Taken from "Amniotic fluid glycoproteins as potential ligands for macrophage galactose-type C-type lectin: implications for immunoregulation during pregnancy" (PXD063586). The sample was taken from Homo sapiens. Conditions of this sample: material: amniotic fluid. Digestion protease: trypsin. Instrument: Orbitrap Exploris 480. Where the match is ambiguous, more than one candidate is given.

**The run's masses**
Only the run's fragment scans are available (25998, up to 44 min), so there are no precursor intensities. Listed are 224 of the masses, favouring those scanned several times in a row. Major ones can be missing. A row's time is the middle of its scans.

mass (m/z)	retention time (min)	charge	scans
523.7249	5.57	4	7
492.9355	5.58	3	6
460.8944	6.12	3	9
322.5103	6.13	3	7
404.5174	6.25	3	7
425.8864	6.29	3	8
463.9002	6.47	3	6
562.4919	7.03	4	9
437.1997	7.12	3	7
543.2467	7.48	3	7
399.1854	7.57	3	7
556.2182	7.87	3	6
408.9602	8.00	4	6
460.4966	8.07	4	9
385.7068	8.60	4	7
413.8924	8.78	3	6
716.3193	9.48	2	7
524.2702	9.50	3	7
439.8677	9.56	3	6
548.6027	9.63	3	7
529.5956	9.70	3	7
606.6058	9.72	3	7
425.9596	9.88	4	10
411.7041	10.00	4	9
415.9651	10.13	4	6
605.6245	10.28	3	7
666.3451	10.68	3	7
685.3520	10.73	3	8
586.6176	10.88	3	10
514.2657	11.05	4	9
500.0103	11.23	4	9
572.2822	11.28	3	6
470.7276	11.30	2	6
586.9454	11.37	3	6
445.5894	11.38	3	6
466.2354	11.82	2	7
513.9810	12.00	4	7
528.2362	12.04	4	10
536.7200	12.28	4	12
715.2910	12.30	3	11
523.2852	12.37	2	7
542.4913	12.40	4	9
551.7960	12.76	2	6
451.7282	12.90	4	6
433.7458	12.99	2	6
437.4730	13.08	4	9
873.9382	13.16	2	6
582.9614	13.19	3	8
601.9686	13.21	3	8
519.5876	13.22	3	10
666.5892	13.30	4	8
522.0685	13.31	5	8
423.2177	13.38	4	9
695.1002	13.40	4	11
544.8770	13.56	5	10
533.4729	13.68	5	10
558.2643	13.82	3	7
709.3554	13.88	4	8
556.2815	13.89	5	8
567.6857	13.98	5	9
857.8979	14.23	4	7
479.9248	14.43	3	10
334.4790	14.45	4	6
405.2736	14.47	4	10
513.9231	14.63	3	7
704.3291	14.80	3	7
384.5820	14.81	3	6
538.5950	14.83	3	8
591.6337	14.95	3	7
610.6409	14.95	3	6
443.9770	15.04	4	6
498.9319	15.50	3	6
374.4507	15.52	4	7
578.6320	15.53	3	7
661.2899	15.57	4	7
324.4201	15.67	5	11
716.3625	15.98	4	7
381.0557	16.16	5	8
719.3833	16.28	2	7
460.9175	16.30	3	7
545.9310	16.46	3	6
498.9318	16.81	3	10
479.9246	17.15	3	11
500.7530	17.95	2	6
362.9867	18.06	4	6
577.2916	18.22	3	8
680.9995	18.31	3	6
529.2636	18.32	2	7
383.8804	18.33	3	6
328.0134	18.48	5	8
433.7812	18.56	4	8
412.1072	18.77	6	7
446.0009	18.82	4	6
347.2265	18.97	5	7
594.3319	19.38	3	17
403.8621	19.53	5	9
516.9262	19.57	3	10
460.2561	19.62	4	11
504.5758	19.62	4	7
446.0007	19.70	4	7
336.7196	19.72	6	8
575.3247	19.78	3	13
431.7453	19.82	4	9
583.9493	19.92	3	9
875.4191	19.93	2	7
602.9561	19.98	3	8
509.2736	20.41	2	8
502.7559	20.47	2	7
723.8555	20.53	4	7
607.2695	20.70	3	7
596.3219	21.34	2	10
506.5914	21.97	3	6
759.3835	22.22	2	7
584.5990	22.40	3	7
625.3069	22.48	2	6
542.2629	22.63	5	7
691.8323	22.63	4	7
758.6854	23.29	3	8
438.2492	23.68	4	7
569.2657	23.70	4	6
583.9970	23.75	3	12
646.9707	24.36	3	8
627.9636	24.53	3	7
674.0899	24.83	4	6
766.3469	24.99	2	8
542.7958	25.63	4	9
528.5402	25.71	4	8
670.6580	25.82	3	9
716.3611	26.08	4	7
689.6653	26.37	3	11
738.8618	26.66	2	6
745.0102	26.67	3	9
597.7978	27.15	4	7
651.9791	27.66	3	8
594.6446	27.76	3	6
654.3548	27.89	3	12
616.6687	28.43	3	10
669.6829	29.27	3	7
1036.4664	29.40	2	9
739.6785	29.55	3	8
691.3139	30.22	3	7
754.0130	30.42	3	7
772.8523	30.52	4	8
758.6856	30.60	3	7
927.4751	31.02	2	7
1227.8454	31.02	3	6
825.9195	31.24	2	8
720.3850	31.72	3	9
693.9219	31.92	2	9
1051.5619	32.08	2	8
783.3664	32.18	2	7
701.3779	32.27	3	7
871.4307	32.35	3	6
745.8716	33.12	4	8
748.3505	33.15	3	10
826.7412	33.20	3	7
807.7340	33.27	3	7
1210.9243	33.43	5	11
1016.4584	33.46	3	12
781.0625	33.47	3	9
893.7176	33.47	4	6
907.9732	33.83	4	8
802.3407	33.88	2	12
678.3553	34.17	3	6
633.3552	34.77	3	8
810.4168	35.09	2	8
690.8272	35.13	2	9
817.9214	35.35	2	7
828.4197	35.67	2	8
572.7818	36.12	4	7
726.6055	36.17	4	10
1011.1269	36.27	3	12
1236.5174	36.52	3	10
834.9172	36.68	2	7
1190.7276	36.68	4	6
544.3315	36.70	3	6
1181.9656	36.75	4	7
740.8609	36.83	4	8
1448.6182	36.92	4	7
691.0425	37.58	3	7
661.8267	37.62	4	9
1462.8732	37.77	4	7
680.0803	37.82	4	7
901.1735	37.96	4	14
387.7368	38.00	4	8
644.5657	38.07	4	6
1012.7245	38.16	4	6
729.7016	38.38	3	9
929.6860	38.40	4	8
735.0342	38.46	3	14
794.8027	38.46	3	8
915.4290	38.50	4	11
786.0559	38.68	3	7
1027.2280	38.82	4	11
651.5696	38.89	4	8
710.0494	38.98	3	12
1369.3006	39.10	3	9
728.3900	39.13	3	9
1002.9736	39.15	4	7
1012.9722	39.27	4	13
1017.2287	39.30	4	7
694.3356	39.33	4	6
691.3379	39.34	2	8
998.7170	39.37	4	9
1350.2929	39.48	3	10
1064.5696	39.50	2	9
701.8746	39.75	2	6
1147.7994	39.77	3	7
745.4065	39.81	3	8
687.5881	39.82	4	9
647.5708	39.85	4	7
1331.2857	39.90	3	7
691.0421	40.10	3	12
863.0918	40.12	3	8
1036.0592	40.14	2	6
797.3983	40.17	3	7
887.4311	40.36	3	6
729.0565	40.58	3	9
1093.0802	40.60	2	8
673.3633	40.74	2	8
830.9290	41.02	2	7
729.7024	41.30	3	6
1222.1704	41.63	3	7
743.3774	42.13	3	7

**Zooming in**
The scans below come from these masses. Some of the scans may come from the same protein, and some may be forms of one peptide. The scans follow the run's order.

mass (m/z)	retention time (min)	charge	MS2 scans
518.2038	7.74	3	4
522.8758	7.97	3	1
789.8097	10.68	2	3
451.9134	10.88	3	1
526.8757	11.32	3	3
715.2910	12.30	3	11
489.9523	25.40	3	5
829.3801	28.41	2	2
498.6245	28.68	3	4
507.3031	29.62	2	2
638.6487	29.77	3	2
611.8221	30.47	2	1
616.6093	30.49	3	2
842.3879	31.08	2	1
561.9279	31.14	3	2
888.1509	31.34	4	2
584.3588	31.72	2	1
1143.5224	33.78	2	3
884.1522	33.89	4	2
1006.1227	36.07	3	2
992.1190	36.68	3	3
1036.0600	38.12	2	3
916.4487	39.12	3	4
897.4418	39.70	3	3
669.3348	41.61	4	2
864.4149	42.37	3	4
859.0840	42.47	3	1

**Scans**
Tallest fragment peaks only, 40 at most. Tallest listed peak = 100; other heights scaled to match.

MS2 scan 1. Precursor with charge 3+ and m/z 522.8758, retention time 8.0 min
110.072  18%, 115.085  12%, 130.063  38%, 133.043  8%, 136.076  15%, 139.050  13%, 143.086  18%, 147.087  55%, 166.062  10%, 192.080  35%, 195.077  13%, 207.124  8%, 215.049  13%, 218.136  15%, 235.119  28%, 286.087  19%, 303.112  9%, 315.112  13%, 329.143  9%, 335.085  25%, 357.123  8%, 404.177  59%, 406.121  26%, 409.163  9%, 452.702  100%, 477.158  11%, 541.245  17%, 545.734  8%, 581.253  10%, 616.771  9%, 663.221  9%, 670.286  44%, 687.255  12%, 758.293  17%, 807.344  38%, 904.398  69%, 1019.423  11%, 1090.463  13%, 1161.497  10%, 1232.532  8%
Annotation:
mz,ion
110.072,imm(H)
133.043,imm(C(cam))
136.076,imm(Y)
207.124,PH-28 internal
235.119,PH internal
303.112,C[Carbamidomethyl]AA internal
329.143,AAAD internal
335.085,b2
404.177,y6^2
406.121,b3
452.702,y7^2
477.158,b4
541.245,y4
545.734,y9^2
581.253,y10^2
616.771,y11^2
663.221,b6
670.286,y5
687.255,PHEC[Carbamidomethyl]Y internal
758.293,PHEC[Carbamidomethyl]YA internal
807.344,y6
904.398,y7
1019.423,y8
1090.463,y9
1161.497,y10
1232.532,y11
Peptide matches:
  C[Propionamide]C[Carbamidomethyl]AAADPHEC[Carbamidomethyl]YAK (confidence 0.90)
Protein: Albumin (ALB, P02768)

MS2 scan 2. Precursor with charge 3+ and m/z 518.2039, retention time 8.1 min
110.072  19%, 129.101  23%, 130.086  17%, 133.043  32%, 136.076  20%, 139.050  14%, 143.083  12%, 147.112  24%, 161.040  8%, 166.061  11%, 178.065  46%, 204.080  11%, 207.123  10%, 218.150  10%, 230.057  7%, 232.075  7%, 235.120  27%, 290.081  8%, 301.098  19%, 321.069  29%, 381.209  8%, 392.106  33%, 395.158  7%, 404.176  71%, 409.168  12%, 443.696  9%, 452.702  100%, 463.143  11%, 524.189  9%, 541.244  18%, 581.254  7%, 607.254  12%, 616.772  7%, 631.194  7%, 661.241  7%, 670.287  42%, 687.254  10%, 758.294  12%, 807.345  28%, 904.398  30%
Against scan 1, the neutral mass is about 14.02 Da lighter. The peaks in common include that scan's y4, y5, y6, y6^2, y7, y7^2, y10^2 and y11^2. Moved by the same mass: scan 1's b2 to 321.069, b3 to 392.106, b4 to 463.143.
Annotation:
mz,ion
110.072,imm(H)
129.101,y1-18
130.086,y1-17
133.043,a1
136.076,imm(Y)
143.083,AA internal
147.112,y1
204.080,C[Carbamidomethyl]A-28 internal
207.123,PH-28 internal
218.150,y2
232.075,C[Carbamidomethyl]A internal
235.120,PH internal
290.081,EC[Carbamidomethyl] internal
321.069,b2
381.209,y3
392.106,b3
404.176,y6^2
443.696,y7-18^2
452.702,y7^2
463.143,b4
524.189,PHEC[Carbamidomethyl] internal
541.244,y4
581.254,y10^2
616.772,y11^2
631.194,b6-18
670.287,y5
687.254,PHEC[Carbamidomethyl]Y internal
758.294,PHEC[Carbamidomethyl]YA internal
807.345,y6
904.398,y7
Peptide matches:
  C[Carbamidomethyl]C[Carbamidomethyl]AAADPHEC[Carbamidomethyl]YAK (confidence 0.99)
Protein: Albumin (ALB, P02768)

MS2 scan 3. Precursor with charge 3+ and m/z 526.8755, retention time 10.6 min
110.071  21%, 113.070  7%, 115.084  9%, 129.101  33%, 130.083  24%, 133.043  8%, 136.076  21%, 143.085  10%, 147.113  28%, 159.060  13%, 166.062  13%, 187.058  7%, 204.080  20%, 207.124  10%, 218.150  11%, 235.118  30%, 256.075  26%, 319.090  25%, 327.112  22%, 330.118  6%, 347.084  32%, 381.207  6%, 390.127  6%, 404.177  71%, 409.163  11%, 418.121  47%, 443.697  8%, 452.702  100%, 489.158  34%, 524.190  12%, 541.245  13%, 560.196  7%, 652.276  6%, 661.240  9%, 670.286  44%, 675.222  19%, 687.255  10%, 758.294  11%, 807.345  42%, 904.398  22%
Against scan 2, the neutral mass is about 26.01 Da heavier. The peaks in common include scan 2's y1, y2, y4, y5, y6, y6^2, y7 and y7^2. Shifted by that mass: that scan's b2 to 347.084, b3 to 418.121, b4 to 489.158.
Annotation:
mz,ion
110.071,imm(H)
129.101,y1-18
133.043,imm(C(cam))
136.076,imm(Y)
147.113,y1
159.060,a1
207.124,PH-28 internal
218.150,y2
235.118,PH internal
319.090,a2
347.084,b2
390.127,a3
404.177,y6^2
418.121,b3
443.697,y7-18^2
452.702,y7^2
489.158,b4
524.190,PHEC[Carbamidomethyl] internal
541.245,y4
560.196,b5
652.276,y5-18
670.286,y5
675.222,b6
687.255,PHEC[Carbamidomethyl]Y internal
758.294,PHEC[Carbamidomethyl]YA internal
807.345,y6
904.398,y7
Peptide matches:
  [Delta:H(2)C(2)]-C[Carbamidomethyl]C[Carbamidomethyl]AAADPHEC[Carbamidomethyl]YAK (confidence 0.90)
Protein: Albumin (ALB, P02768)

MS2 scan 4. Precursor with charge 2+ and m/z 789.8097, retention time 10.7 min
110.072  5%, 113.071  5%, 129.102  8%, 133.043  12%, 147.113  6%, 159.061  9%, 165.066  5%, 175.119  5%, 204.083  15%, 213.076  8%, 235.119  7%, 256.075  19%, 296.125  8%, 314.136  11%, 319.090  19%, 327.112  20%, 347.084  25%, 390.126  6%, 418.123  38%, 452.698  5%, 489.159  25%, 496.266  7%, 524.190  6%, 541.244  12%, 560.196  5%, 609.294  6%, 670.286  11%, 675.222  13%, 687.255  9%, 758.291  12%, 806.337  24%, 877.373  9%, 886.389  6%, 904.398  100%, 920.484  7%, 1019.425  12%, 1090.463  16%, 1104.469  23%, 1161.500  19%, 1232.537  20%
Same neutral mass as scan 3, at another charge and at about the same time. The peaks in common include that scan's b4, b5, b6, y1, y4, y5, y7 and y7^2.
Annotation:
mz,ion
110.072,imm(H)
129.102,y1-18
133.043,imm(C(cam))
147.113,y1
159.061,a1
235.119,PH internal
319.090,a2
347.084,b2
390.126,a3
418.123,b3
452.698,y7^2
489.159,b4
524.190,PHEC[Carbamidomethyl] internal
541.244,y4
560.196,b5
670.286,y5
675.222,b6
687.255,PHEC[Carbamidomethyl]Y internal
758.291,PHEC[Carbamidomethyl]YA internal
886.389,y7-18
904.398,y7
1019.425,y8
1090.463,y9
1161.500,y10
1232.537,y11
Peptide matches:
  [Delta:H(2)C(2)]-C[Carbamidomethyl]C[Carbamidomethyl]AAADPHEC[Carbamidomethyl]YAK (confidence 0.90)
Protein: Albumin (ALB, P02768)

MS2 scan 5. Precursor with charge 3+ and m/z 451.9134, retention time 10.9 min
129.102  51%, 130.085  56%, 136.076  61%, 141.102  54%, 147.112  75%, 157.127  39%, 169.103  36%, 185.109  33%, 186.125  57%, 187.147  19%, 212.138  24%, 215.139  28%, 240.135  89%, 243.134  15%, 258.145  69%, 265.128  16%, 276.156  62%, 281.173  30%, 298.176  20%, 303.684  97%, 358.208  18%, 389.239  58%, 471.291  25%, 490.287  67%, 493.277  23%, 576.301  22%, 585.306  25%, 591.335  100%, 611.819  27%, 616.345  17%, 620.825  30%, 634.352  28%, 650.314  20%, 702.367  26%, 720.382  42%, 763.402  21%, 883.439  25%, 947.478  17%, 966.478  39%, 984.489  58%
Annotation:
mz,ion
129.102,y1-18
130.085,y1-17
136.076,imm(Y)
147.112,y1
215.139,TL internal
243.134,LE internal
258.145,y2-18
276.156,y2
358.208,AK[Carbamidomethyl]T internal
389.239,y3
471.291,b4
490.287,y4
576.301,y9-18^2
585.306,y9^2
591.335,y5
611.819,y10-18^2
616.345,b5-18
620.825,y10^2
634.352,b5
702.367,y6-18
720.382,y6
763.402,b6
883.439,y7
947.478,b8-18
966.478,y8-18
984.489,y8
Peptide matches:
  LAK[Carbamidomethyl]TYETTLEK (confidence 0.90)
Protein: Albumin (ALB, P02768)

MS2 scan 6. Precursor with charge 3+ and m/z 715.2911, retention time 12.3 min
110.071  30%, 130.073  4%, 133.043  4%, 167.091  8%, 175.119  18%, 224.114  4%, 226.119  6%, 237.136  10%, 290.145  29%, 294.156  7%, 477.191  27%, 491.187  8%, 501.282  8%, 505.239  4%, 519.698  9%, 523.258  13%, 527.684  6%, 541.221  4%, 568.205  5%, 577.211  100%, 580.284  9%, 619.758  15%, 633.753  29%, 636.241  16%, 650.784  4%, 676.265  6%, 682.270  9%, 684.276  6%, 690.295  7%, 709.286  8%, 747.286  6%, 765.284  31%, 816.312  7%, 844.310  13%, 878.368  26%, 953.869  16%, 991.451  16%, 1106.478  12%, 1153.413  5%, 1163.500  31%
Annotation:
mz,ion
110.071,imm(H)
133.043,imm(C(cam))
175.119,y1
290.145,y2
294.156,b2
491.187,b7^2
519.698,b8^2
568.205,b9-18^2
577.211,b9^2
633.753,b10^2
636.241,y5
650.784,y11^2
684.276,b5
690.295,b11^2
709.286,precursor-18^3
765.284,y6
816.312,a6
844.310,b6
878.368,y7
991.451,y8
1106.478,y9
1153.413,b9
1163.500,y10
Peptide matches:
  [Carbamidomethyl]-VHTEC[Carbamidomethyl]C[Carbamidomethyl]HGDLLEC[Carbamidomethyl]ADDR (confidence 0.50)
  VH[Carbamidomethyl]TEC[Carbamidomethyl]C[Carbamidomethyl]HGDLLEC[Carbamidomethyl]ADDR (confidence 0.20)
Protein: Albumin (ALB, P02768), if the peptide is right

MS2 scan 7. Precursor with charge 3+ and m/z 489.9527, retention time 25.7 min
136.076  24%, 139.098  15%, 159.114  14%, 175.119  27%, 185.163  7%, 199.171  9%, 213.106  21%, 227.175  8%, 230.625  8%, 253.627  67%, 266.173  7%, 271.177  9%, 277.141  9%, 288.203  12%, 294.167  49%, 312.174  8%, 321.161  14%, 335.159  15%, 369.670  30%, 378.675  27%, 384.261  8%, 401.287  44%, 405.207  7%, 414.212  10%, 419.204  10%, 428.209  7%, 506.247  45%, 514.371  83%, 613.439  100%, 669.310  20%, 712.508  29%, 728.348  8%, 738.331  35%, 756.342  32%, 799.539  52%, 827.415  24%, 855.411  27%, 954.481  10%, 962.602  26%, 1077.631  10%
Annotation:
mz,ion
136.076,imm(Y)
175.119,y1
227.175,LL internal
253.627,b4^2
266.173,a2
271.177,y2-17
277.141,b2-17
288.203,y2
294.167,b2
335.159,b5^2
369.670,b6-18^2
378.675,b6^2
384.261,y3-17
401.287,y3
419.204,b7-18^2
428.209,b7^2
506.247,b4
514.371,y4
613.439,y5
669.310,b5
712.508,y6
728.348,a6
738.331,b6-18
756.342,b6
799.539,y7
827.415,a7
855.411,b7
954.481,b8
962.602,y8
1077.631,y9
Peptide matches:
  RHPDYSVVLLLR (confidence 0.99)
Protein: Albumin (ALB, P02768)

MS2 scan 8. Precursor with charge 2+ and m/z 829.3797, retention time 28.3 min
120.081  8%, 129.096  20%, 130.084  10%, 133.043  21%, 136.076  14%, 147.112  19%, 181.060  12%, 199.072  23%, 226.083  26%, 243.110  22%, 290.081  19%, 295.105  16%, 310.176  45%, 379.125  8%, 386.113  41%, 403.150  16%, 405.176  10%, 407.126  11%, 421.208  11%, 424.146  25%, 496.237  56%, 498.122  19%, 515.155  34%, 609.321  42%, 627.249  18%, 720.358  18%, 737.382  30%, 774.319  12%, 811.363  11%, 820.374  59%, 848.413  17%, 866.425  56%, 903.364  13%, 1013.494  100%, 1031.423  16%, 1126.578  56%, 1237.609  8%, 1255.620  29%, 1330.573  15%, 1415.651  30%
Annotation:
mz,ion
120.081,imm(F)
133.043,imm(C(cam))
136.076,imm(Y)
147.112,y1
226.083,b2-17
243.110,b2
290.081,C[Carbamidomethyl]E internal
310.176,y2
386.113,b3-17
405.176,FEQ internal
421.208,y3-18
496.237,y4
515.155,b4-17
609.321,y5
627.249,b5-18
720.358,y6-17
737.382,y6
774.319,b6-18
820.374,precursor-18^2
848.413,y7-18
866.425,y7
903.364,b7-18
1013.494,y8
1031.423,b8-18
1126.578,y9
1237.609,y10-18
1255.620,y10
1330.573,b11-18
1415.651,y11
Peptide matches:
  QNC[Carbamidomethyl]ELFEQLGEYK (confidence 0.99)
Protein: Albumin (ALB, P02768)

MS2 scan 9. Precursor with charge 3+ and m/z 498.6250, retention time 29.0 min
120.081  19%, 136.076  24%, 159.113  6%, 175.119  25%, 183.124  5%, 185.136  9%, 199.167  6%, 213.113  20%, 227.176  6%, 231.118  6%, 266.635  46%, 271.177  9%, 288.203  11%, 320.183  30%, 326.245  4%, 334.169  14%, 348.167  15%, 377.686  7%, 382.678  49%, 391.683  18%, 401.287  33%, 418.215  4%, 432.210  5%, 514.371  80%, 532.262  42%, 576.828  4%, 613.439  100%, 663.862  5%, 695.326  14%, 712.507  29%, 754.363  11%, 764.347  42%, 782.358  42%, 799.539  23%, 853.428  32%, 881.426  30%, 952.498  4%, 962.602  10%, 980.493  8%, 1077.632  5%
Against scan 7, this peptide measures about 26.02 Da heavier. The peaks in common include that scan's y2, y3, y4, y5, y6, y7, y8 and y9. Moved by the same mass, divided by the ion's charge: that scan's b2 to 320.183, b4 to 532.262, b4^2 to 266.635, b5 to 695.326, b5^2 to 348.167.
Annotation:
mz,ion
136.076,imm(Y)
175.119,y1
183.124,b1
227.176,LL internal
266.635,b4^2
271.177,y2-17
288.203,y2
320.183,b2
326.245,VLL internal
348.167,b5^2
382.678,b6-18^2
391.683,b6^2
401.287,y3
432.210,b7-18^2
514.371,y4
532.262,b4
613.439,y5
695.326,b5
712.507,y6
754.363,a6
764.347,b6-18
782.358,b6
799.539,y7
853.428,a7
881.426,b7
952.498,a8
962.602,y8
980.493,b8
1077.632,y9
Peptide matches:
  [Delta:H(2)C(2)]-RHPDYSVVLLLR (confidence 0.90)
Protein: Albumin (ALB, P02768)

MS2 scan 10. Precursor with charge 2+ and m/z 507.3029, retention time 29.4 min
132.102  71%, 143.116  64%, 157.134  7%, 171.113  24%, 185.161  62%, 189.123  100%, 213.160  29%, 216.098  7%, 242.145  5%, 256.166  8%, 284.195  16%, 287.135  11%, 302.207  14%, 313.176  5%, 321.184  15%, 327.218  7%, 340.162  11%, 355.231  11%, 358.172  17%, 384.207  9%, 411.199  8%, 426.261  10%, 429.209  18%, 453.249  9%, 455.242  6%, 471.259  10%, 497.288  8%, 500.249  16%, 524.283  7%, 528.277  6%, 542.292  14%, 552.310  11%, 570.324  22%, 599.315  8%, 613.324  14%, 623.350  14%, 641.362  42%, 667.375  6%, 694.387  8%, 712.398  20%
Annotation:
mz,ion
132.102,y1
171.113,y2-18
189.123,y2
213.160,b2
216.098,SQ internal
256.166,AAL internal
284.195,b3
287.135,ASQ internal
302.207,y3
355.231,b4
358.172,AASQ internal
552.310,b6-18
570.324,b6
623.350,b7-18
641.362,b7
694.387,b8-18
712.398,b8
Peptide matches:
  LVAASQAALGL (confidence 0.99)
Protein: Albumin (ALB, P02768)

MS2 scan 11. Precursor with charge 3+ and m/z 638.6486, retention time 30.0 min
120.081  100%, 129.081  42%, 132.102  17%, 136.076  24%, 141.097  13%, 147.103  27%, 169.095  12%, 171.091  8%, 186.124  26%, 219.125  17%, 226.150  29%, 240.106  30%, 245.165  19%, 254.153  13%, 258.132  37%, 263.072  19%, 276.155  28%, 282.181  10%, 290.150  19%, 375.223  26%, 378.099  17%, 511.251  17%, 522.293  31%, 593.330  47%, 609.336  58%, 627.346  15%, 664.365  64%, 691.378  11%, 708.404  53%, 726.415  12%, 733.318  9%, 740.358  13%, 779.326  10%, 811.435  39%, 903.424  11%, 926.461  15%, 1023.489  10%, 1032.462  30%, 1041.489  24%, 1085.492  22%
Annotation:
mz,ion
120.081,imm(F)
276.155,y2
290.150,FAA internal
375.223,y3
378.099,M[Oxidation]DD internal
522.293,y4
593.330,y5
609.336,b5-18
627.346,b5
664.365,y6
708.404,b6-18
726.415,b6
811.435,y7
926.461,y8
1041.489,y9
1085.492,b9-18
Peptide matches:
  EQLK[Carbamidomethyl]AVM[Oxidation]DDFAAFVEK (confidence 0.25)
  [Carbamidomethyl]-EQLKAVM[Oxidation]DDFAAFVEK (confidence 0.25)
  E[Carbamidomethyl]QLKAVM[Oxidation]DDFAAFVEK (confidence 0.15)
Protein: Albumin (ALB, P02768), if the peptide is right

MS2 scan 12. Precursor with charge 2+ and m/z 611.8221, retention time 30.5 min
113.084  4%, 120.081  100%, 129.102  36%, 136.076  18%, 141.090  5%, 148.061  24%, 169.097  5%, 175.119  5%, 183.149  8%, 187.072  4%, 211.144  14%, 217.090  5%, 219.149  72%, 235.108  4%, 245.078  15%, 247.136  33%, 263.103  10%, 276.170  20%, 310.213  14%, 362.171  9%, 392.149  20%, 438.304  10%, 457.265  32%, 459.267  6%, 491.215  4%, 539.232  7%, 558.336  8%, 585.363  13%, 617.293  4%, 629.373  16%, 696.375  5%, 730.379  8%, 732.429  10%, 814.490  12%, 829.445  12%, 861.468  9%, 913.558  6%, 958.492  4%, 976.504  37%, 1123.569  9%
Annotation:
mz,ion
120.081,imm(F)
148.061,y1
183.149,PL-28 internal
211.144,PL internal
219.149,a2
235.108,FD-28 internal
245.078,DE internal
263.103,FD internal
276.170,FK internal
310.213,PLV internal
362.171,b3
438.304,KPLV internal
457.265,y4
491.215,b4
585.363,y5
732.429,y6
861.468,y7
958.492,b8-18
976.504,b8
1123.569,y9
Peptide matches:
  VFDEFKPLVE (confidence 0.99)
Protein: Albumin (ALB, P02768)

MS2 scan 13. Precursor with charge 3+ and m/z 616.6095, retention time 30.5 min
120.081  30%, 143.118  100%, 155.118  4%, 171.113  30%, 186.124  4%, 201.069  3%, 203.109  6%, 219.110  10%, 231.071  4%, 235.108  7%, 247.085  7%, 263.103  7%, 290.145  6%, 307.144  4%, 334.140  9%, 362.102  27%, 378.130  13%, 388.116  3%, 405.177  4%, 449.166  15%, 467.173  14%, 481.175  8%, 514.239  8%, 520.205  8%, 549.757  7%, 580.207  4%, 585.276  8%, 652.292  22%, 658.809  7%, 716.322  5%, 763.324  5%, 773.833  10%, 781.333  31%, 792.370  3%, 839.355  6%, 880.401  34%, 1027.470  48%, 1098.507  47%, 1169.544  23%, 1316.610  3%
Annotation:
mz,ion
120.081,imm(F)
143.118,a2
171.113,b2
235.108,DF-28 internal
263.103,DF internal
307.144,y2
334.140,DFA internal
362.102,MDD internal
378.130,DDF internal
405.177,DFAA internal
449.166,y3-18
467.173,y3
514.239,y7^2
549.757,y8^2
585.276,y9^2
652.292,y4
658.809,y10^2
716.322,y11^2
763.324,y5-18
773.833,y12^2
781.333,y5
839.355,y13^2
880.401,y6
1027.470,y7
1098.507,y8
1169.544,y9
1316.610,y10
Peptide matches:
  AVMDDFAAFVEK[Carbamidomethyl]C[Carbamidomethyl]C[Carbamidomethyl]K (confidence 0.90)
Protein: Albumin (ALB, P02768)

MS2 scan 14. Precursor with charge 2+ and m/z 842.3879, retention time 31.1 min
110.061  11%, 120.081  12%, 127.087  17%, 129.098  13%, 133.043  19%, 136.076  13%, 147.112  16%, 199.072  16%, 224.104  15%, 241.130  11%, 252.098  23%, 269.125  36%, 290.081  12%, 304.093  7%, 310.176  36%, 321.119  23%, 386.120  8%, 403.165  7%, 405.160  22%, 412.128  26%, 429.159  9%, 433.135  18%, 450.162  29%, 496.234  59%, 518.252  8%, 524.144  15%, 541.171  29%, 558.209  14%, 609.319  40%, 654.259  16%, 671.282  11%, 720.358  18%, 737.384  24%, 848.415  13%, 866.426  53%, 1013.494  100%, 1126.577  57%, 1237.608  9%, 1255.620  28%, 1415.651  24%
Against scan 8, the neutral mass is about 26.02 Da heavier. Shared peaks include scan 8's y2, y5, y6, y7, y8, y9, y10 and y11. Moved by the same mass: scan 8's b2 to 269.125.
Annotation:
mz,ion
120.081,imm(F)
127.087,a1
133.043,imm(C(cam))
136.076,imm(Y)
147.112,y1
241.130,a2
252.098,b2-17
269.125,b2
290.081,C[Carbamidomethyl]E internal
310.176,y2
403.165,C[Carbamidomethyl]EL internal
412.128,b3-17
429.159,b3
541.171,b4-17
609.319,y5
654.259,b5-17
671.282,b5
720.358,y6-17
737.384,y6
848.415,y7-18
866.426,y7
1013.494,y8
1126.577,y9
1237.608,y10-18
1255.620,y10
1415.651,y11
Peptide matches:
  [Delta:H(2)C(2)]-QNC[Carbamidomethyl]ELFEQLGEYK (confidence 0.70)
Protein: Albumin (ALB, P02768), if the peptide is right

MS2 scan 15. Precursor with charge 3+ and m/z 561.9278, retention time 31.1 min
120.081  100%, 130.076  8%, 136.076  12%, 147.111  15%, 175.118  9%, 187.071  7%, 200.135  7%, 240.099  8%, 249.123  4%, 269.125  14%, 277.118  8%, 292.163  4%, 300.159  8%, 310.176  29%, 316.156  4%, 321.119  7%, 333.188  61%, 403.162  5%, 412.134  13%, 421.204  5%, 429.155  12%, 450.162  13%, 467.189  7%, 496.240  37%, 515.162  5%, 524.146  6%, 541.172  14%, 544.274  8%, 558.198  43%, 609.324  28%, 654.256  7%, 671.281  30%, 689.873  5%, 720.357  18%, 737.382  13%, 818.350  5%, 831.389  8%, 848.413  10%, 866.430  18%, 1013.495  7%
Against scan 8, this peptide measures about 26.02 Da heavier. The peaks in common include that scan's y1, y2, y4, y5, y6, y7 and y8. Moved by the same mass: that scan's b2 to 269.125.
Annotation:
mz,ion
120.081,imm(F)
136.076,imm(Y)
147.111,y1
187.071,GE internal
249.123,FE-28 internal
269.125,b2
277.118,FE internal
292.163,y2-18
310.176,y2
403.162,C[Carbamidomethyl]EL internal
421.204,y3-18
429.155,b3
496.240,y4
541.172,b4-17
558.198,b4
609.324,y5
654.256,b5-17
671.281,b5
720.357,y6-17
737.382,y6
818.350,b6
848.413,y7-18
866.430,y7
1013.495,y8
Peptide matches:
  [Delta:H(2)C(2)]-QNC[Carbamidomethyl]ELFEQLGEYK (confidence 0.90)
Protein: Albumin (ALB, P02768)

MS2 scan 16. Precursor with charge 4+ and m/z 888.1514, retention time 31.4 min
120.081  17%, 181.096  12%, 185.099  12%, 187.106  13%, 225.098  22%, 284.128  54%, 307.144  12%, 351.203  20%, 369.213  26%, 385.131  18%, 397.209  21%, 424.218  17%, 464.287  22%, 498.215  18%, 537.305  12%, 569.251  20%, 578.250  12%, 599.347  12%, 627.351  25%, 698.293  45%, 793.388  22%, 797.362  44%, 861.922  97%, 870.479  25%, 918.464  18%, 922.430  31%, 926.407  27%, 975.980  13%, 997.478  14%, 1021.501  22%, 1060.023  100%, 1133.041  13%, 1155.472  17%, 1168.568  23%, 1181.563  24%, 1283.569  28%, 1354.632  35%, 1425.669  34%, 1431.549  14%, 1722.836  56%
Annotation:
mz,ion
120.081,imm(F)
225.098,b2
307.144,y2
369.213,PSLA internal
385.131,b3
397.209,PADL internal
498.215,b4
569.251,b5
698.293,b6
793.388,y6
797.362,b7
861.922,y15^2
918.464,y16^2
922.430,y7
926.407,b8
975.980,y17^2
1021.501,y8
1060.023,y19^2
1155.472,b10
1168.568,y9
1354.632,y11
1425.669,y12
1431.549,b12
1722.836,y15
Peptide matches:
  SHC[Carbamidomethyl]IAEVENDEM[Oxidation]PADLPSLAADFVESK[Carbamidomethyl]DVC[Carbamidomethyl]K (confidence 0.45)
  SHC[Carbamidomethyl]IAEVENDEM[Oxidation]PADLPSLAADFVESKD[Carbamidomethyl]VC[Carbamidomethyl]K (confidence 0.25)
Protein: Albumin (ALB, P02768), if the peptide is right

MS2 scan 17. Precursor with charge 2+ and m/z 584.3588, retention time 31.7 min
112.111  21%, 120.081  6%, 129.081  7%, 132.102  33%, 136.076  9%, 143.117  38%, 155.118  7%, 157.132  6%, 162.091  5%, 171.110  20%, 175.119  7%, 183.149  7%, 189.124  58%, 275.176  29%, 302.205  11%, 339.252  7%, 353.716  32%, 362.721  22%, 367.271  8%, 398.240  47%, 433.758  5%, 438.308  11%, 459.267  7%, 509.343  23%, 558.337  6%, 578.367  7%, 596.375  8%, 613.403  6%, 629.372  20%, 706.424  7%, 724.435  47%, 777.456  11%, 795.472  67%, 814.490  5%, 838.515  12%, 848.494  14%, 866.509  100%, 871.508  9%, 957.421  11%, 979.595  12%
Compared with scan 10, this peptide measures about 154.11 Da heavier. Shared peaks include that scan's y1, y2 and y3. Shifted by that mass: that scan's b2 to 367.271 (b3 here), b3 to 438.308 (b4 here), b4 to 509.343 (b5 here), b6 to 724.435 (b7 here), b7 to 795.472 (b8 here).
Annotation:
mz,ion
132.102,y1
155.118,b1
189.124,y2
302.205,y3
353.716,b7-18^2
362.721,b7^2
367.271,b3
398.240,b8^2
433.758,b9^2
438.308,b4
509.343,b5
578.367,b6-18
596.375,b6
706.424,b7-18
724.435,b7
777.456,b8-18
795.472,b8
838.515,a9
848.494,b9-18
866.509,b9
979.595,b10
Peptide matches:
  [Delta:H(2)C(2)]-KLVAASQAALGL (confidence 0.90)
Protein: Albumin (ALB, P02768)

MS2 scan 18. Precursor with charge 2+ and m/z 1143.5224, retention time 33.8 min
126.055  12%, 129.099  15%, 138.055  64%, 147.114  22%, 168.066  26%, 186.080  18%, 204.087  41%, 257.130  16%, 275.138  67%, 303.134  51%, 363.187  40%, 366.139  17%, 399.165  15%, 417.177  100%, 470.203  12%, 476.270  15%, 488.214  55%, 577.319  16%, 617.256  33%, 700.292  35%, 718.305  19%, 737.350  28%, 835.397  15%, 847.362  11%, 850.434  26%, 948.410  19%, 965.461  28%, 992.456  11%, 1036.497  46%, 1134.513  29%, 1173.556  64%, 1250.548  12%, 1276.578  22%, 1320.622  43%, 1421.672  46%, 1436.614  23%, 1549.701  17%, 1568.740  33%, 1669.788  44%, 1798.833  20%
Annotation:
mz,ion
147.114,y1
275.138,a2
303.134,b2
363.187,y3
399.165,b3-18
417.177,b3
470.203,b4-18
476.270,y4
488.214,b4
577.319,y5
617.256,b5
700.292,b6-18
718.305,b6
737.350,y6
835.397,y14^2
847.362,b7-18
850.434,y7
948.410,b8-18
965.461,y8
992.456,y17^2
1036.497,y9
1134.513,precursor-18^2
1173.556,y10
1250.548,b10
1320.622,y11
1421.672,y12
1436.614,b12
1549.701,b13
1568.740,y13
1669.788,y14
1798.833,y15
Peptide matches:
  [Delta:H(2)C(2)]-EFNAETFTFHADIC[Carbamidomethyl]TLSEK (confidence 0.85)
Protein: Albumin (ALB, P02768)

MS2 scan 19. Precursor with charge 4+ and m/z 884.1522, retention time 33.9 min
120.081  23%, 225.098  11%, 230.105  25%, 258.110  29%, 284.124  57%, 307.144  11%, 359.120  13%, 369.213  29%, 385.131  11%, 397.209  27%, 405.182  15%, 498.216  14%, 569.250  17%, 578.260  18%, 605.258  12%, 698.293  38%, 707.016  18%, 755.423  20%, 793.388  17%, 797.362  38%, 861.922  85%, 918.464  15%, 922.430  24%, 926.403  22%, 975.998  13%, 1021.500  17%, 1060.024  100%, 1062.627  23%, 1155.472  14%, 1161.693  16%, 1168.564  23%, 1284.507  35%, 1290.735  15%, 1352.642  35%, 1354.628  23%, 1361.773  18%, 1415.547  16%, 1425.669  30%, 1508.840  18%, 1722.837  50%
Annotation:
mz,ion
120.081,imm(F)
225.098,b2
258.110,AAD internal
284.124,PAD internal
307.144,y2
359.120,END internal
369.213,PSLA internal
385.131,b3
397.209,PADL internal
498.216,b4
569.250,b5
578.260,y4
698.293,b6
707.016,y19^3
793.388,y6
797.362,b7
861.922,y15^2
918.464,y16^2
922.430,y7
926.403,b8
1021.500,y8
1060.024,y19^2
1155.472,b10
1168.564,y9
1284.507,b11
1354.628,y11
1415.547,b12
1425.669,y12
1722.837,y15
Peptide matches:
  SHC[Carbamidomethyl]IAEVENDEMPADLPSLAADFVESKD[Carbamidomethyl]VC[Carbamidomethyl]K (confidence 0.55)
  SHC[Carbamidomethyl]IAEVENDEMPADLPSLAADFVESK[Carbamidomethyl]DVC[Carbamidomethyl]K (confidence 0.15)
Protein: Albumin (ALB, P02768), if the peptide is right

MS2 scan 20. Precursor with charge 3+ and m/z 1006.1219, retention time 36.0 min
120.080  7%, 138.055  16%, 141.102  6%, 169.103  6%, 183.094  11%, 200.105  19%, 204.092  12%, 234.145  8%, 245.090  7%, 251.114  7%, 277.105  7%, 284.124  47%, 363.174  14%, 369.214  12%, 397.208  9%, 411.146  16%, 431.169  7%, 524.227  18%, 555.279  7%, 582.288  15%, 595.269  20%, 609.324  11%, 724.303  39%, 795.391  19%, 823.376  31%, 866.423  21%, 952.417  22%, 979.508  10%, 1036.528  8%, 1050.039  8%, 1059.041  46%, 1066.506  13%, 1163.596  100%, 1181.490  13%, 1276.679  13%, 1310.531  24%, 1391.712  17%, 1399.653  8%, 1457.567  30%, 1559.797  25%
Annotation:
mz,ion
120.080,imm(F)
234.145,y2
251.114,b2
284.124,PAD internal
369.214,PSLA internal
397.208,PADL internal
411.146,b3
524.227,b4
555.279,PSLAAD internal
595.269,b5
609.324,y5
724.303,b6
795.391,y7
823.376,b7
866.423,y8
952.417,b8
979.508,y9
1163.596,y11
1181.490,b10
1276.679,y12
1310.531,b11
1391.712,y13
1457.567,b12
1559.797,y15
Peptide matches:
  [Delta:H(2)C(2)]-SHC[Carbamidomethyl]IAEVENDEM[Oxidation]PADLPSLAADFVESK (confidence 0.85)
Protein: Albumin (ALB, P02768)

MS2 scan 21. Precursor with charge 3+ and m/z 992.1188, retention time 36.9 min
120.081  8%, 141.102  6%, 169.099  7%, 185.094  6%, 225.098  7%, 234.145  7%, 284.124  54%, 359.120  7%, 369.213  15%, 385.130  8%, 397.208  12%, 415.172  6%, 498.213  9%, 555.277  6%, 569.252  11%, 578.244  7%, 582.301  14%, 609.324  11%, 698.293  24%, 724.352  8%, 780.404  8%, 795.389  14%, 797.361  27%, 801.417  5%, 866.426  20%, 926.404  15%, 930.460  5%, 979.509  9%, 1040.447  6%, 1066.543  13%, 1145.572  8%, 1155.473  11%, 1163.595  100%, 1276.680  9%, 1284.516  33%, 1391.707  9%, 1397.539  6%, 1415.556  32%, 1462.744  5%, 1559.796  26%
Against scan 20, the neutral mass is about 42.01 Da lighter. Shared peaks include scan 20's y5, y7, y8, y9, y11, y12, y13 and y15. Moved by the same mass: that scan's b12 to 1415.556.
Annotation:
mz,ion
120.081,imm(F)
141.102,PA-28 internal
169.099,PA internal
185.094,PS internal
225.098,b2
234.145,y2
284.124,PAD internal
359.120,END internal
369.213,PSLA internal
385.130,b3
397.208,PADL internal
498.213,b4
555.277,PSLAAD internal
569.252,b5
578.244,b10^2
582.301,y11^2
609.324,y5
698.293,b6
724.352,y6
780.404,y15^2
795.389,y7
797.361,b7
866.426,y8
926.404,b8
979.509,y9
1040.447,b9
1066.543,y10
1155.473,b10
1163.595,y11
1276.680,y12
1284.516,b11
1391.707,y13
1397.539,b12-18
1415.556,b12
1462.744,y14
1559.796,y15
Peptide matches:
  SHC[Carbamidomethyl]IAEVENDEMPADLPSLAADFVESK (confidence 0.99)
Protein: Albumin (ALB, P02768)

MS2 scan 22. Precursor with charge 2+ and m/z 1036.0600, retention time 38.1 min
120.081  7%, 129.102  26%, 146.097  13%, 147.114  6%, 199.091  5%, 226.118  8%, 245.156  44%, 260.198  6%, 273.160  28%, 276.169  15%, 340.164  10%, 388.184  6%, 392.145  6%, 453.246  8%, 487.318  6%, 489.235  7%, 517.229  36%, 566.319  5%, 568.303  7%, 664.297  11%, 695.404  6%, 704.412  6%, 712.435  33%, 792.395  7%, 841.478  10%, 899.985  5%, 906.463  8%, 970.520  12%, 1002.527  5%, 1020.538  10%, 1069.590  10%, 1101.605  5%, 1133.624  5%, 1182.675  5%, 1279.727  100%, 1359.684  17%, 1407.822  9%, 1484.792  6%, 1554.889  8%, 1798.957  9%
Annotation:
mz,ion
120.081,imm(F)
129.102,y1-18
147.114,y1
226.118,PQ internal
260.198,y2
273.160,b2
276.169,FK internal
340.164,PQN internal
388.184,b3
392.145,FDE internal
453.246,PQNL internal
489.235,a4
517.229,b4
664.297,b5
695.404,y6-17
704.412,y12^2
712.435,y6
792.395,b6
841.478,y7
899.985,y15^2
906.463,b15^2
970.520,y8
1002.527,b8
1069.590,y9
1101.605,b9
1182.675,y10
1279.727,y11
1359.684,b11
1407.822,y12
1554.889,y13
1798.957,y15
Peptide matches:
  [Delta:H(2)C(2)]-VFDEFKPLVEEPQNLIK (confidence 0.80)
Protein: Albumin (ALB, P02768), if the peptide is right

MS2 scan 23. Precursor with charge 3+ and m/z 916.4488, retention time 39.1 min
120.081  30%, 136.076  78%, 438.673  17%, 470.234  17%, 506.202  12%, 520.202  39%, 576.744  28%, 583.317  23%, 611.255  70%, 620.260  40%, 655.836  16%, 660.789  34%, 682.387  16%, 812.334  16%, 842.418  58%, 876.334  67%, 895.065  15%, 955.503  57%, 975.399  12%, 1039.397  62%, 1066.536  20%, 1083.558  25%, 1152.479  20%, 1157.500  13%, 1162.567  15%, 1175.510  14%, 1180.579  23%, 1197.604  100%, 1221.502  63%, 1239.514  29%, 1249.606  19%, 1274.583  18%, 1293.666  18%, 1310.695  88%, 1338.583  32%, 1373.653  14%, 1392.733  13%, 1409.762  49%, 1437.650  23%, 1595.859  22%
Annotation:
mz,ion
136.076,imm(Y)
438.673,b7^2
470.234,y3
520.202,b8^2
576.744,b9^2
583.317,y4
611.255,b10-18^2
620.260,b10^2
660.789,b11-18^2
682.387,y5
812.334,b7-64
842.418,y6
876.334,b7
955.503,y7
975.399,b8-64
1039.397,b8
1066.536,y8-17
1083.558,y8
1152.479,b9
1175.510,b10-64
1180.579,y9-17
1197.604,y9
1221.502,b10-18
1239.514,b10
1274.583,b11-64
1293.666,y10-17
1310.695,y10
1338.583,b11
1373.653,b12-64
1392.733,y11-17
1409.762,y11
1437.650,b12
1595.859,y13
Peptide matches:
  RM[Oxidation]PC[Carbamidomethyl]AEDYLSVVLNQLC[Carbamidomethyl]VLH[Carbamidomethyl]EK (confidence 0.60)
  RM[Oxidation]PC[Carbamidomethyl]AEDYLSVVLNQLC[Carbamidomethyl]VLHE[Carbamidomethyl]K (confidence 0.15)
Protein: Albumin (ALB, P02768), if the peptide is right

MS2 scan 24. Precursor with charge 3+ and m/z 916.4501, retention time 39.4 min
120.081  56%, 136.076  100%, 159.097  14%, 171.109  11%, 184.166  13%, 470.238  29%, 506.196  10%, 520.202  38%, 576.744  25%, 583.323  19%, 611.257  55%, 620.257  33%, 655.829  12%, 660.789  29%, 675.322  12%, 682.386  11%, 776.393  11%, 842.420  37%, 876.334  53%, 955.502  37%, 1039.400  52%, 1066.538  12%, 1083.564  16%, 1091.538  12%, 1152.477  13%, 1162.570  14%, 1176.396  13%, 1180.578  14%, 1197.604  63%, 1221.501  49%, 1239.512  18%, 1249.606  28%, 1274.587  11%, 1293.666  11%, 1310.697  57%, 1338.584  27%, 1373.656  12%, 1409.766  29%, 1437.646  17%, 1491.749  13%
Annotation:
mz,ion
136.076,imm(Y)
470.238,y3
520.202,b8^2
576.744,b9^2
583.323,y4
611.257,b10-18^2
620.257,b10^2
660.789,b11-18^2
682.386,y5
842.420,y6
876.334,b7
955.502,y7
1039.400,b8
1066.538,y8-17
1083.564,y8
1152.477,b9
1180.578,y9-17
1197.604,y9
1221.501,b10-18
1239.512,b10
1274.587,b11-64
1293.666,y10-17
1310.697,y10
1338.584,b11
1373.656,b12-64
1409.766,y11
1437.646,b12
Peptide matches:
  RM[Oxidation]PC[Carbamidomethyl]AEDYLSVVLNQLC[Carbamidomethyl]VLH[Carbamidomethyl]EK (confidence 0.60)
  RM[Oxidation]PC[Carbamidomethyl]AEDYLSVVLNQLC[Carbamidomethyl]VLHE[Carbamidomethyl]K (confidence 0.15)
Protein: Albumin (ALB, P02768), if the peptide is right

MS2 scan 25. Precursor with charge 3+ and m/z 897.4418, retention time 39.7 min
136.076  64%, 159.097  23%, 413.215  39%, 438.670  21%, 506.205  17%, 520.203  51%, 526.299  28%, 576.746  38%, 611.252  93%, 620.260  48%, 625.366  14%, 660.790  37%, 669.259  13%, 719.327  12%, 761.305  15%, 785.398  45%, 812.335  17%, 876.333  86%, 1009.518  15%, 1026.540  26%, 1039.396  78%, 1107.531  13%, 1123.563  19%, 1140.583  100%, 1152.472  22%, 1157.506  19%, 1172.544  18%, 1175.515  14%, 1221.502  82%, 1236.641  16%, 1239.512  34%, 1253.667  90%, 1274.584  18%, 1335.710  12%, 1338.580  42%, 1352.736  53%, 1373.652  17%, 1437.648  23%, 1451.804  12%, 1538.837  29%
Annotation:
mz,ion
136.076,imm(Y)
413.215,y3
438.670,b7^2
520.203,b8^2
526.299,y4
576.746,b9^2
611.252,b10-18^2
620.260,b10^2
625.366,y5
660.790,b11-18^2
719.327,b12^2
761.305,b6
785.398,y6
812.335,b7-64
876.333,b7
1009.518,y8-17
1026.540,y8
1039.396,b8
1123.563,y9-17
1140.583,y9
1152.472,b9
1175.515,b10-64
1221.502,b10-18
1236.641,y10-17
1239.512,b10
1253.667,y10
1274.584,b11-64
1335.710,y11-17
1338.580,b11
1352.736,y11
1373.652,b12-64
1437.648,b12
1451.804,y12
1538.837,y13
Peptide matches:
  RM[Oxidation]PC[Carbamidomethyl]AEDYLSVVLNQLC[Carbamidomethyl]VLHEK (confidence 0.99)
Protein: Albumin (ALB, P02768)

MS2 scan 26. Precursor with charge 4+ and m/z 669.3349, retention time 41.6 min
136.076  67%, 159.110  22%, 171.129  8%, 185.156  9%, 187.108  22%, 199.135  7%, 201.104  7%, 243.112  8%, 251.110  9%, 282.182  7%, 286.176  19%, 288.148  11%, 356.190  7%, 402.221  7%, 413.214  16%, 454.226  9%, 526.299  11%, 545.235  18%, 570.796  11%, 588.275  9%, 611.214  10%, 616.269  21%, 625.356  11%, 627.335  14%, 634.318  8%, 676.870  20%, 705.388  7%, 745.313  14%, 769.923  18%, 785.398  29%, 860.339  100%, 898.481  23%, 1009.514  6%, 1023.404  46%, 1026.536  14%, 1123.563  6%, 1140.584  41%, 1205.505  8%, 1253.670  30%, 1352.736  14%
Compared with scan 25, this peptide measures about 15.99 Da lighter. The peaks in common include scan 25's y3, y4, y6, y8, y9, y10 and y11. Moved by the same mass: that scan's b6 to 745.313, b7 to 860.339, b8 to 1023.404.
Annotation:
mz,ion
136.076,imm(Y)
187.108,SV internal
286.176,SVV internal
288.148,b2
356.190,LNQ internal
413.214,y3
526.299,y4
545.235,b4
570.796,y9^2
588.275,a5
616.269,b5
627.335,y10^2
676.870,y11^2
745.313,b6
769.923,y13^2
785.398,y6
860.339,b7
898.481,y7
1009.514,y8-17
1023.404,b8
1026.536,y8
1123.563,y9-17
1140.584,y9
1205.505,b10-18
1253.670,y10
1352.736,y11
Peptide matches:
  RMPC[Carbamidomethyl]AEDYLSVVLNQLC[Carbamidomethyl]VLHEK (confidence 0.99)
Protein: Albumin (ALB, P02768)

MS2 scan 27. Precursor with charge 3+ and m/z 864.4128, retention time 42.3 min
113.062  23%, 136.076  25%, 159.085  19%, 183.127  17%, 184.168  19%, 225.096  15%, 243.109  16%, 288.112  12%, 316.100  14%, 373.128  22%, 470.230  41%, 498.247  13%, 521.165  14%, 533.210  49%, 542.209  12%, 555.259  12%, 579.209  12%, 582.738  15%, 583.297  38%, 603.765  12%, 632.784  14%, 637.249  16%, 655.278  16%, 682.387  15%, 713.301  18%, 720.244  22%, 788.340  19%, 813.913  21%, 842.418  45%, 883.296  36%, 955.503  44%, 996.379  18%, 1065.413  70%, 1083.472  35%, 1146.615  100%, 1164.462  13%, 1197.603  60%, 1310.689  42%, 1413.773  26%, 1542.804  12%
Annotation:
mz,ion
136.076,imm(Y)
243.109,NQ internal
470.230,y3
682.387,y5
842.418,y6
883.296,b7
955.503,y7
996.379,b8
1164.462,b10-18
1197.603,y9
1310.689,y10
Peptide matches:
  M[Oxidation]PC[Carbamidomethyl]AEDYLSVVLNQLC[Carbamidomethyl]VLH[Carbamidomethyl]EK (confidence 0.30)
  M[Oxidation]PC[Carbamidomethyl]AEDYLSVVLNQLC[Carbamidomethyl]VLHE[Carbamidomethyl]K (confidence 0.05)
Protein: Albumin (ALB, P02768), if the peptide is right

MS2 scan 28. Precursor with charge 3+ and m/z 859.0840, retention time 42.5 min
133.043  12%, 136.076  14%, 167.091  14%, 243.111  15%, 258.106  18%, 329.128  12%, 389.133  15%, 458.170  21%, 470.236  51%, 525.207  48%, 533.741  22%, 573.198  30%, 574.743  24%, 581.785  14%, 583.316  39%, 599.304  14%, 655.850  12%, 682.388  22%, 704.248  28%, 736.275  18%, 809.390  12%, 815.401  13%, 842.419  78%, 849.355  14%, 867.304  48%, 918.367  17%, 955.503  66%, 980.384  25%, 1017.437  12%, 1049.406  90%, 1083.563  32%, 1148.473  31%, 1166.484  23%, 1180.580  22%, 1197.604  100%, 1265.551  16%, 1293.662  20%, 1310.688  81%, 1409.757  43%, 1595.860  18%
Annotation:
mz,ion
133.043,imm(C(cam))
136.076,imm(Y)
243.111,NQ internal
329.128,PC[Carbamidomethyl]A internal
389.133,b3
458.170,PC[Carbamidomethyl]AE internal
470.236,y3
573.198,PC[Carbamidomethyl]AED internal
583.316,y4
599.304,y9^2
655.850,y10^2
682.388,y5
815.401,y20^3
842.419,y6
867.304,b7
955.503,y7
980.384,b8
1049.406,b9-18
1083.563,y8
1148.473,b10-18
1166.484,b10
1180.580,y9-17
1197.604,y9
1265.551,b11
1293.662,y10-17
1310.688,y10
1409.757,y11
1595.860,y13
Peptide matches:
  MPC[Carbamidomethyl]AEDYLSVVLNQLC[Carbamidomethyl]VLH[Carbamidomethyl]EK (confidence 0.55)
  MPC[Carbamidomethyl]AEDYLSVVLNQLC[Carbamidomethyl]VLHE[Carbamidomethyl]K (confidence 0.15)
Protein: Albumin (ALB, P02768), if the peptide is right

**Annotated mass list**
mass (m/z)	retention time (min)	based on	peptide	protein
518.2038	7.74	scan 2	C[Carbamidomethyl]C[Carbamidomethyl]AAADPHEC[Carbamidomethyl]YAK	ALB
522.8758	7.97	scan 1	C[Propionamide]C[Carbamidomethyl]AAADPHEC[Carbamidomethyl]YAK	ALB
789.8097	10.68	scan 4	[Delta:H(2)C(2)]-C[Carbamidomethyl]C[Carbamidomethyl]AAADPHEC[Carbamidomethyl]YAK	ALB
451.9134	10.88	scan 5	LAK[Carbamidomethyl]TYETTLEK	ALB
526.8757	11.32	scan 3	[Delta:H(2)C(2)]-C[Carbamidomethyl]C[Carbamidomethyl]AAADPHEC[Carbamidomethyl]YAK	ALB
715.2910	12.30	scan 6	[Carbamidomethyl]-VHTEC[Carbamidomethyl]C[Carbamidomethyl]HGDLLEC[Carbamidomethyl]ADDR (only a guess)	ALB, if the peptide is right
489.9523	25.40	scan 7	RHPDYSVVLLLR	ALB
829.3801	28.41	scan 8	QNC[Carbamidomethyl]ELFEQLGEYK	ALB
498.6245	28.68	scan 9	[Delta:H(2)C(2)]-RHPDYSVVLLLR	ALB
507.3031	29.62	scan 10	LVAASQAALGL	ALB
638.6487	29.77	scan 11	EQLK[Carbamidomethyl]AVM[Oxidation]DDFAAFVEK (only a guess)	ALB, if the peptide is right
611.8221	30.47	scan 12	VFDEFKPLVE	ALB
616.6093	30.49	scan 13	AVMDDFAAFVEK[Carbamidomethyl]C[Carbamidomethyl]C[Carbamidomethyl]K	ALB
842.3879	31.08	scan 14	[Delta:H(2)C(2)]-QNC[Carbamidomethyl]ELFEQLGEYK (uncertain)	ALB, if the peptide is right
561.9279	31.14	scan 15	[Delta:H(2)C(2)]-QNC[Carbamidomethyl]ELFEQLGEYK	ALB
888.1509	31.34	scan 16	SHC[Carbamidomethyl]IAEVENDEM[Oxidation]PADLPSLAADFVESK[Carbamidomethyl]DVC[Carbamidomethyl]K (only a guess)	ALB, if the peptide is right
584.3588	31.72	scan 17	[Delta:H(2)C(2)]-KLVAASQAALGL	ALB
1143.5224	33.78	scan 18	[Delta:H(2)C(2)]-EFNAETFTFHADIC[Carbamidomethyl]TLSEK	ALB
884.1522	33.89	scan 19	SHC[Carbamidomethyl]IAEVENDEMPADLPSLAADFVESKD[Carbamidomethyl]VC[Carbamidomethyl]K (uncertain)	ALB, if the peptide is right
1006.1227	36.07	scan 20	[Delta:H(2)C(2)]-SHC[Carbamidomethyl]IAEVENDEM[Oxidation]PADLPSLAADFVESK	ALB
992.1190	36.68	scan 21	SHC[Carbamidomethyl]IAEVENDEMPADLPSLAADFVESK	ALB
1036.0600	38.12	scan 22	[Delta:H(2)C(2)]-VFDEFKPLVEEPQNLIK (uncertain)	ALB, if the peptide is right
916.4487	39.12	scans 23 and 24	RM[Oxidation]PC[Carbamidomethyl]AEDYLSVVLNQLC[Carbamidomethyl]VLH[Carbamidomethyl]EK (uncertain)	ALB, if the peptide is right
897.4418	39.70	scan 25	RM[Oxidation]PC[Carbamidomethyl]AEDYLSVVLNQLC[Carbamidomethyl]VLHEK	ALB
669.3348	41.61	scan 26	RMPC[Carbamidomethyl]AEDYLSVVLNQLC[Carbamidomethyl]VLHEK	ALB
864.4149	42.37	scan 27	M[Oxidation]PC[Carbamidomethyl]AEDYLSVVLNQLC[Carbamidomethyl]VLH[Carbamidomethyl]EK (only a guess)	ALB, if the peptide is right
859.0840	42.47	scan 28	MPC[Carbamidomethyl]AEDYLSVVLNQLC[Carbamidomethyl]VLH[Carbamidomethyl]EK (uncertain)	ALB, if the peptide is right

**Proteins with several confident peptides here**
- Scans 1, 2, 3, 4, 5, 7, 8, 9, 10, 12, 13, 15, 17, 18, 20, 21, 25 and 26: 11 peptides of Albumin (ALB, P02768). These scans cover residues 311-337, 361-406, 414-426, 469-490, 525-543, 570-584 and 598-609 of its 609 residues. Scans 6, 11, 14, 16, 19, 22, 23, 24, 27 and 28 may belong here too.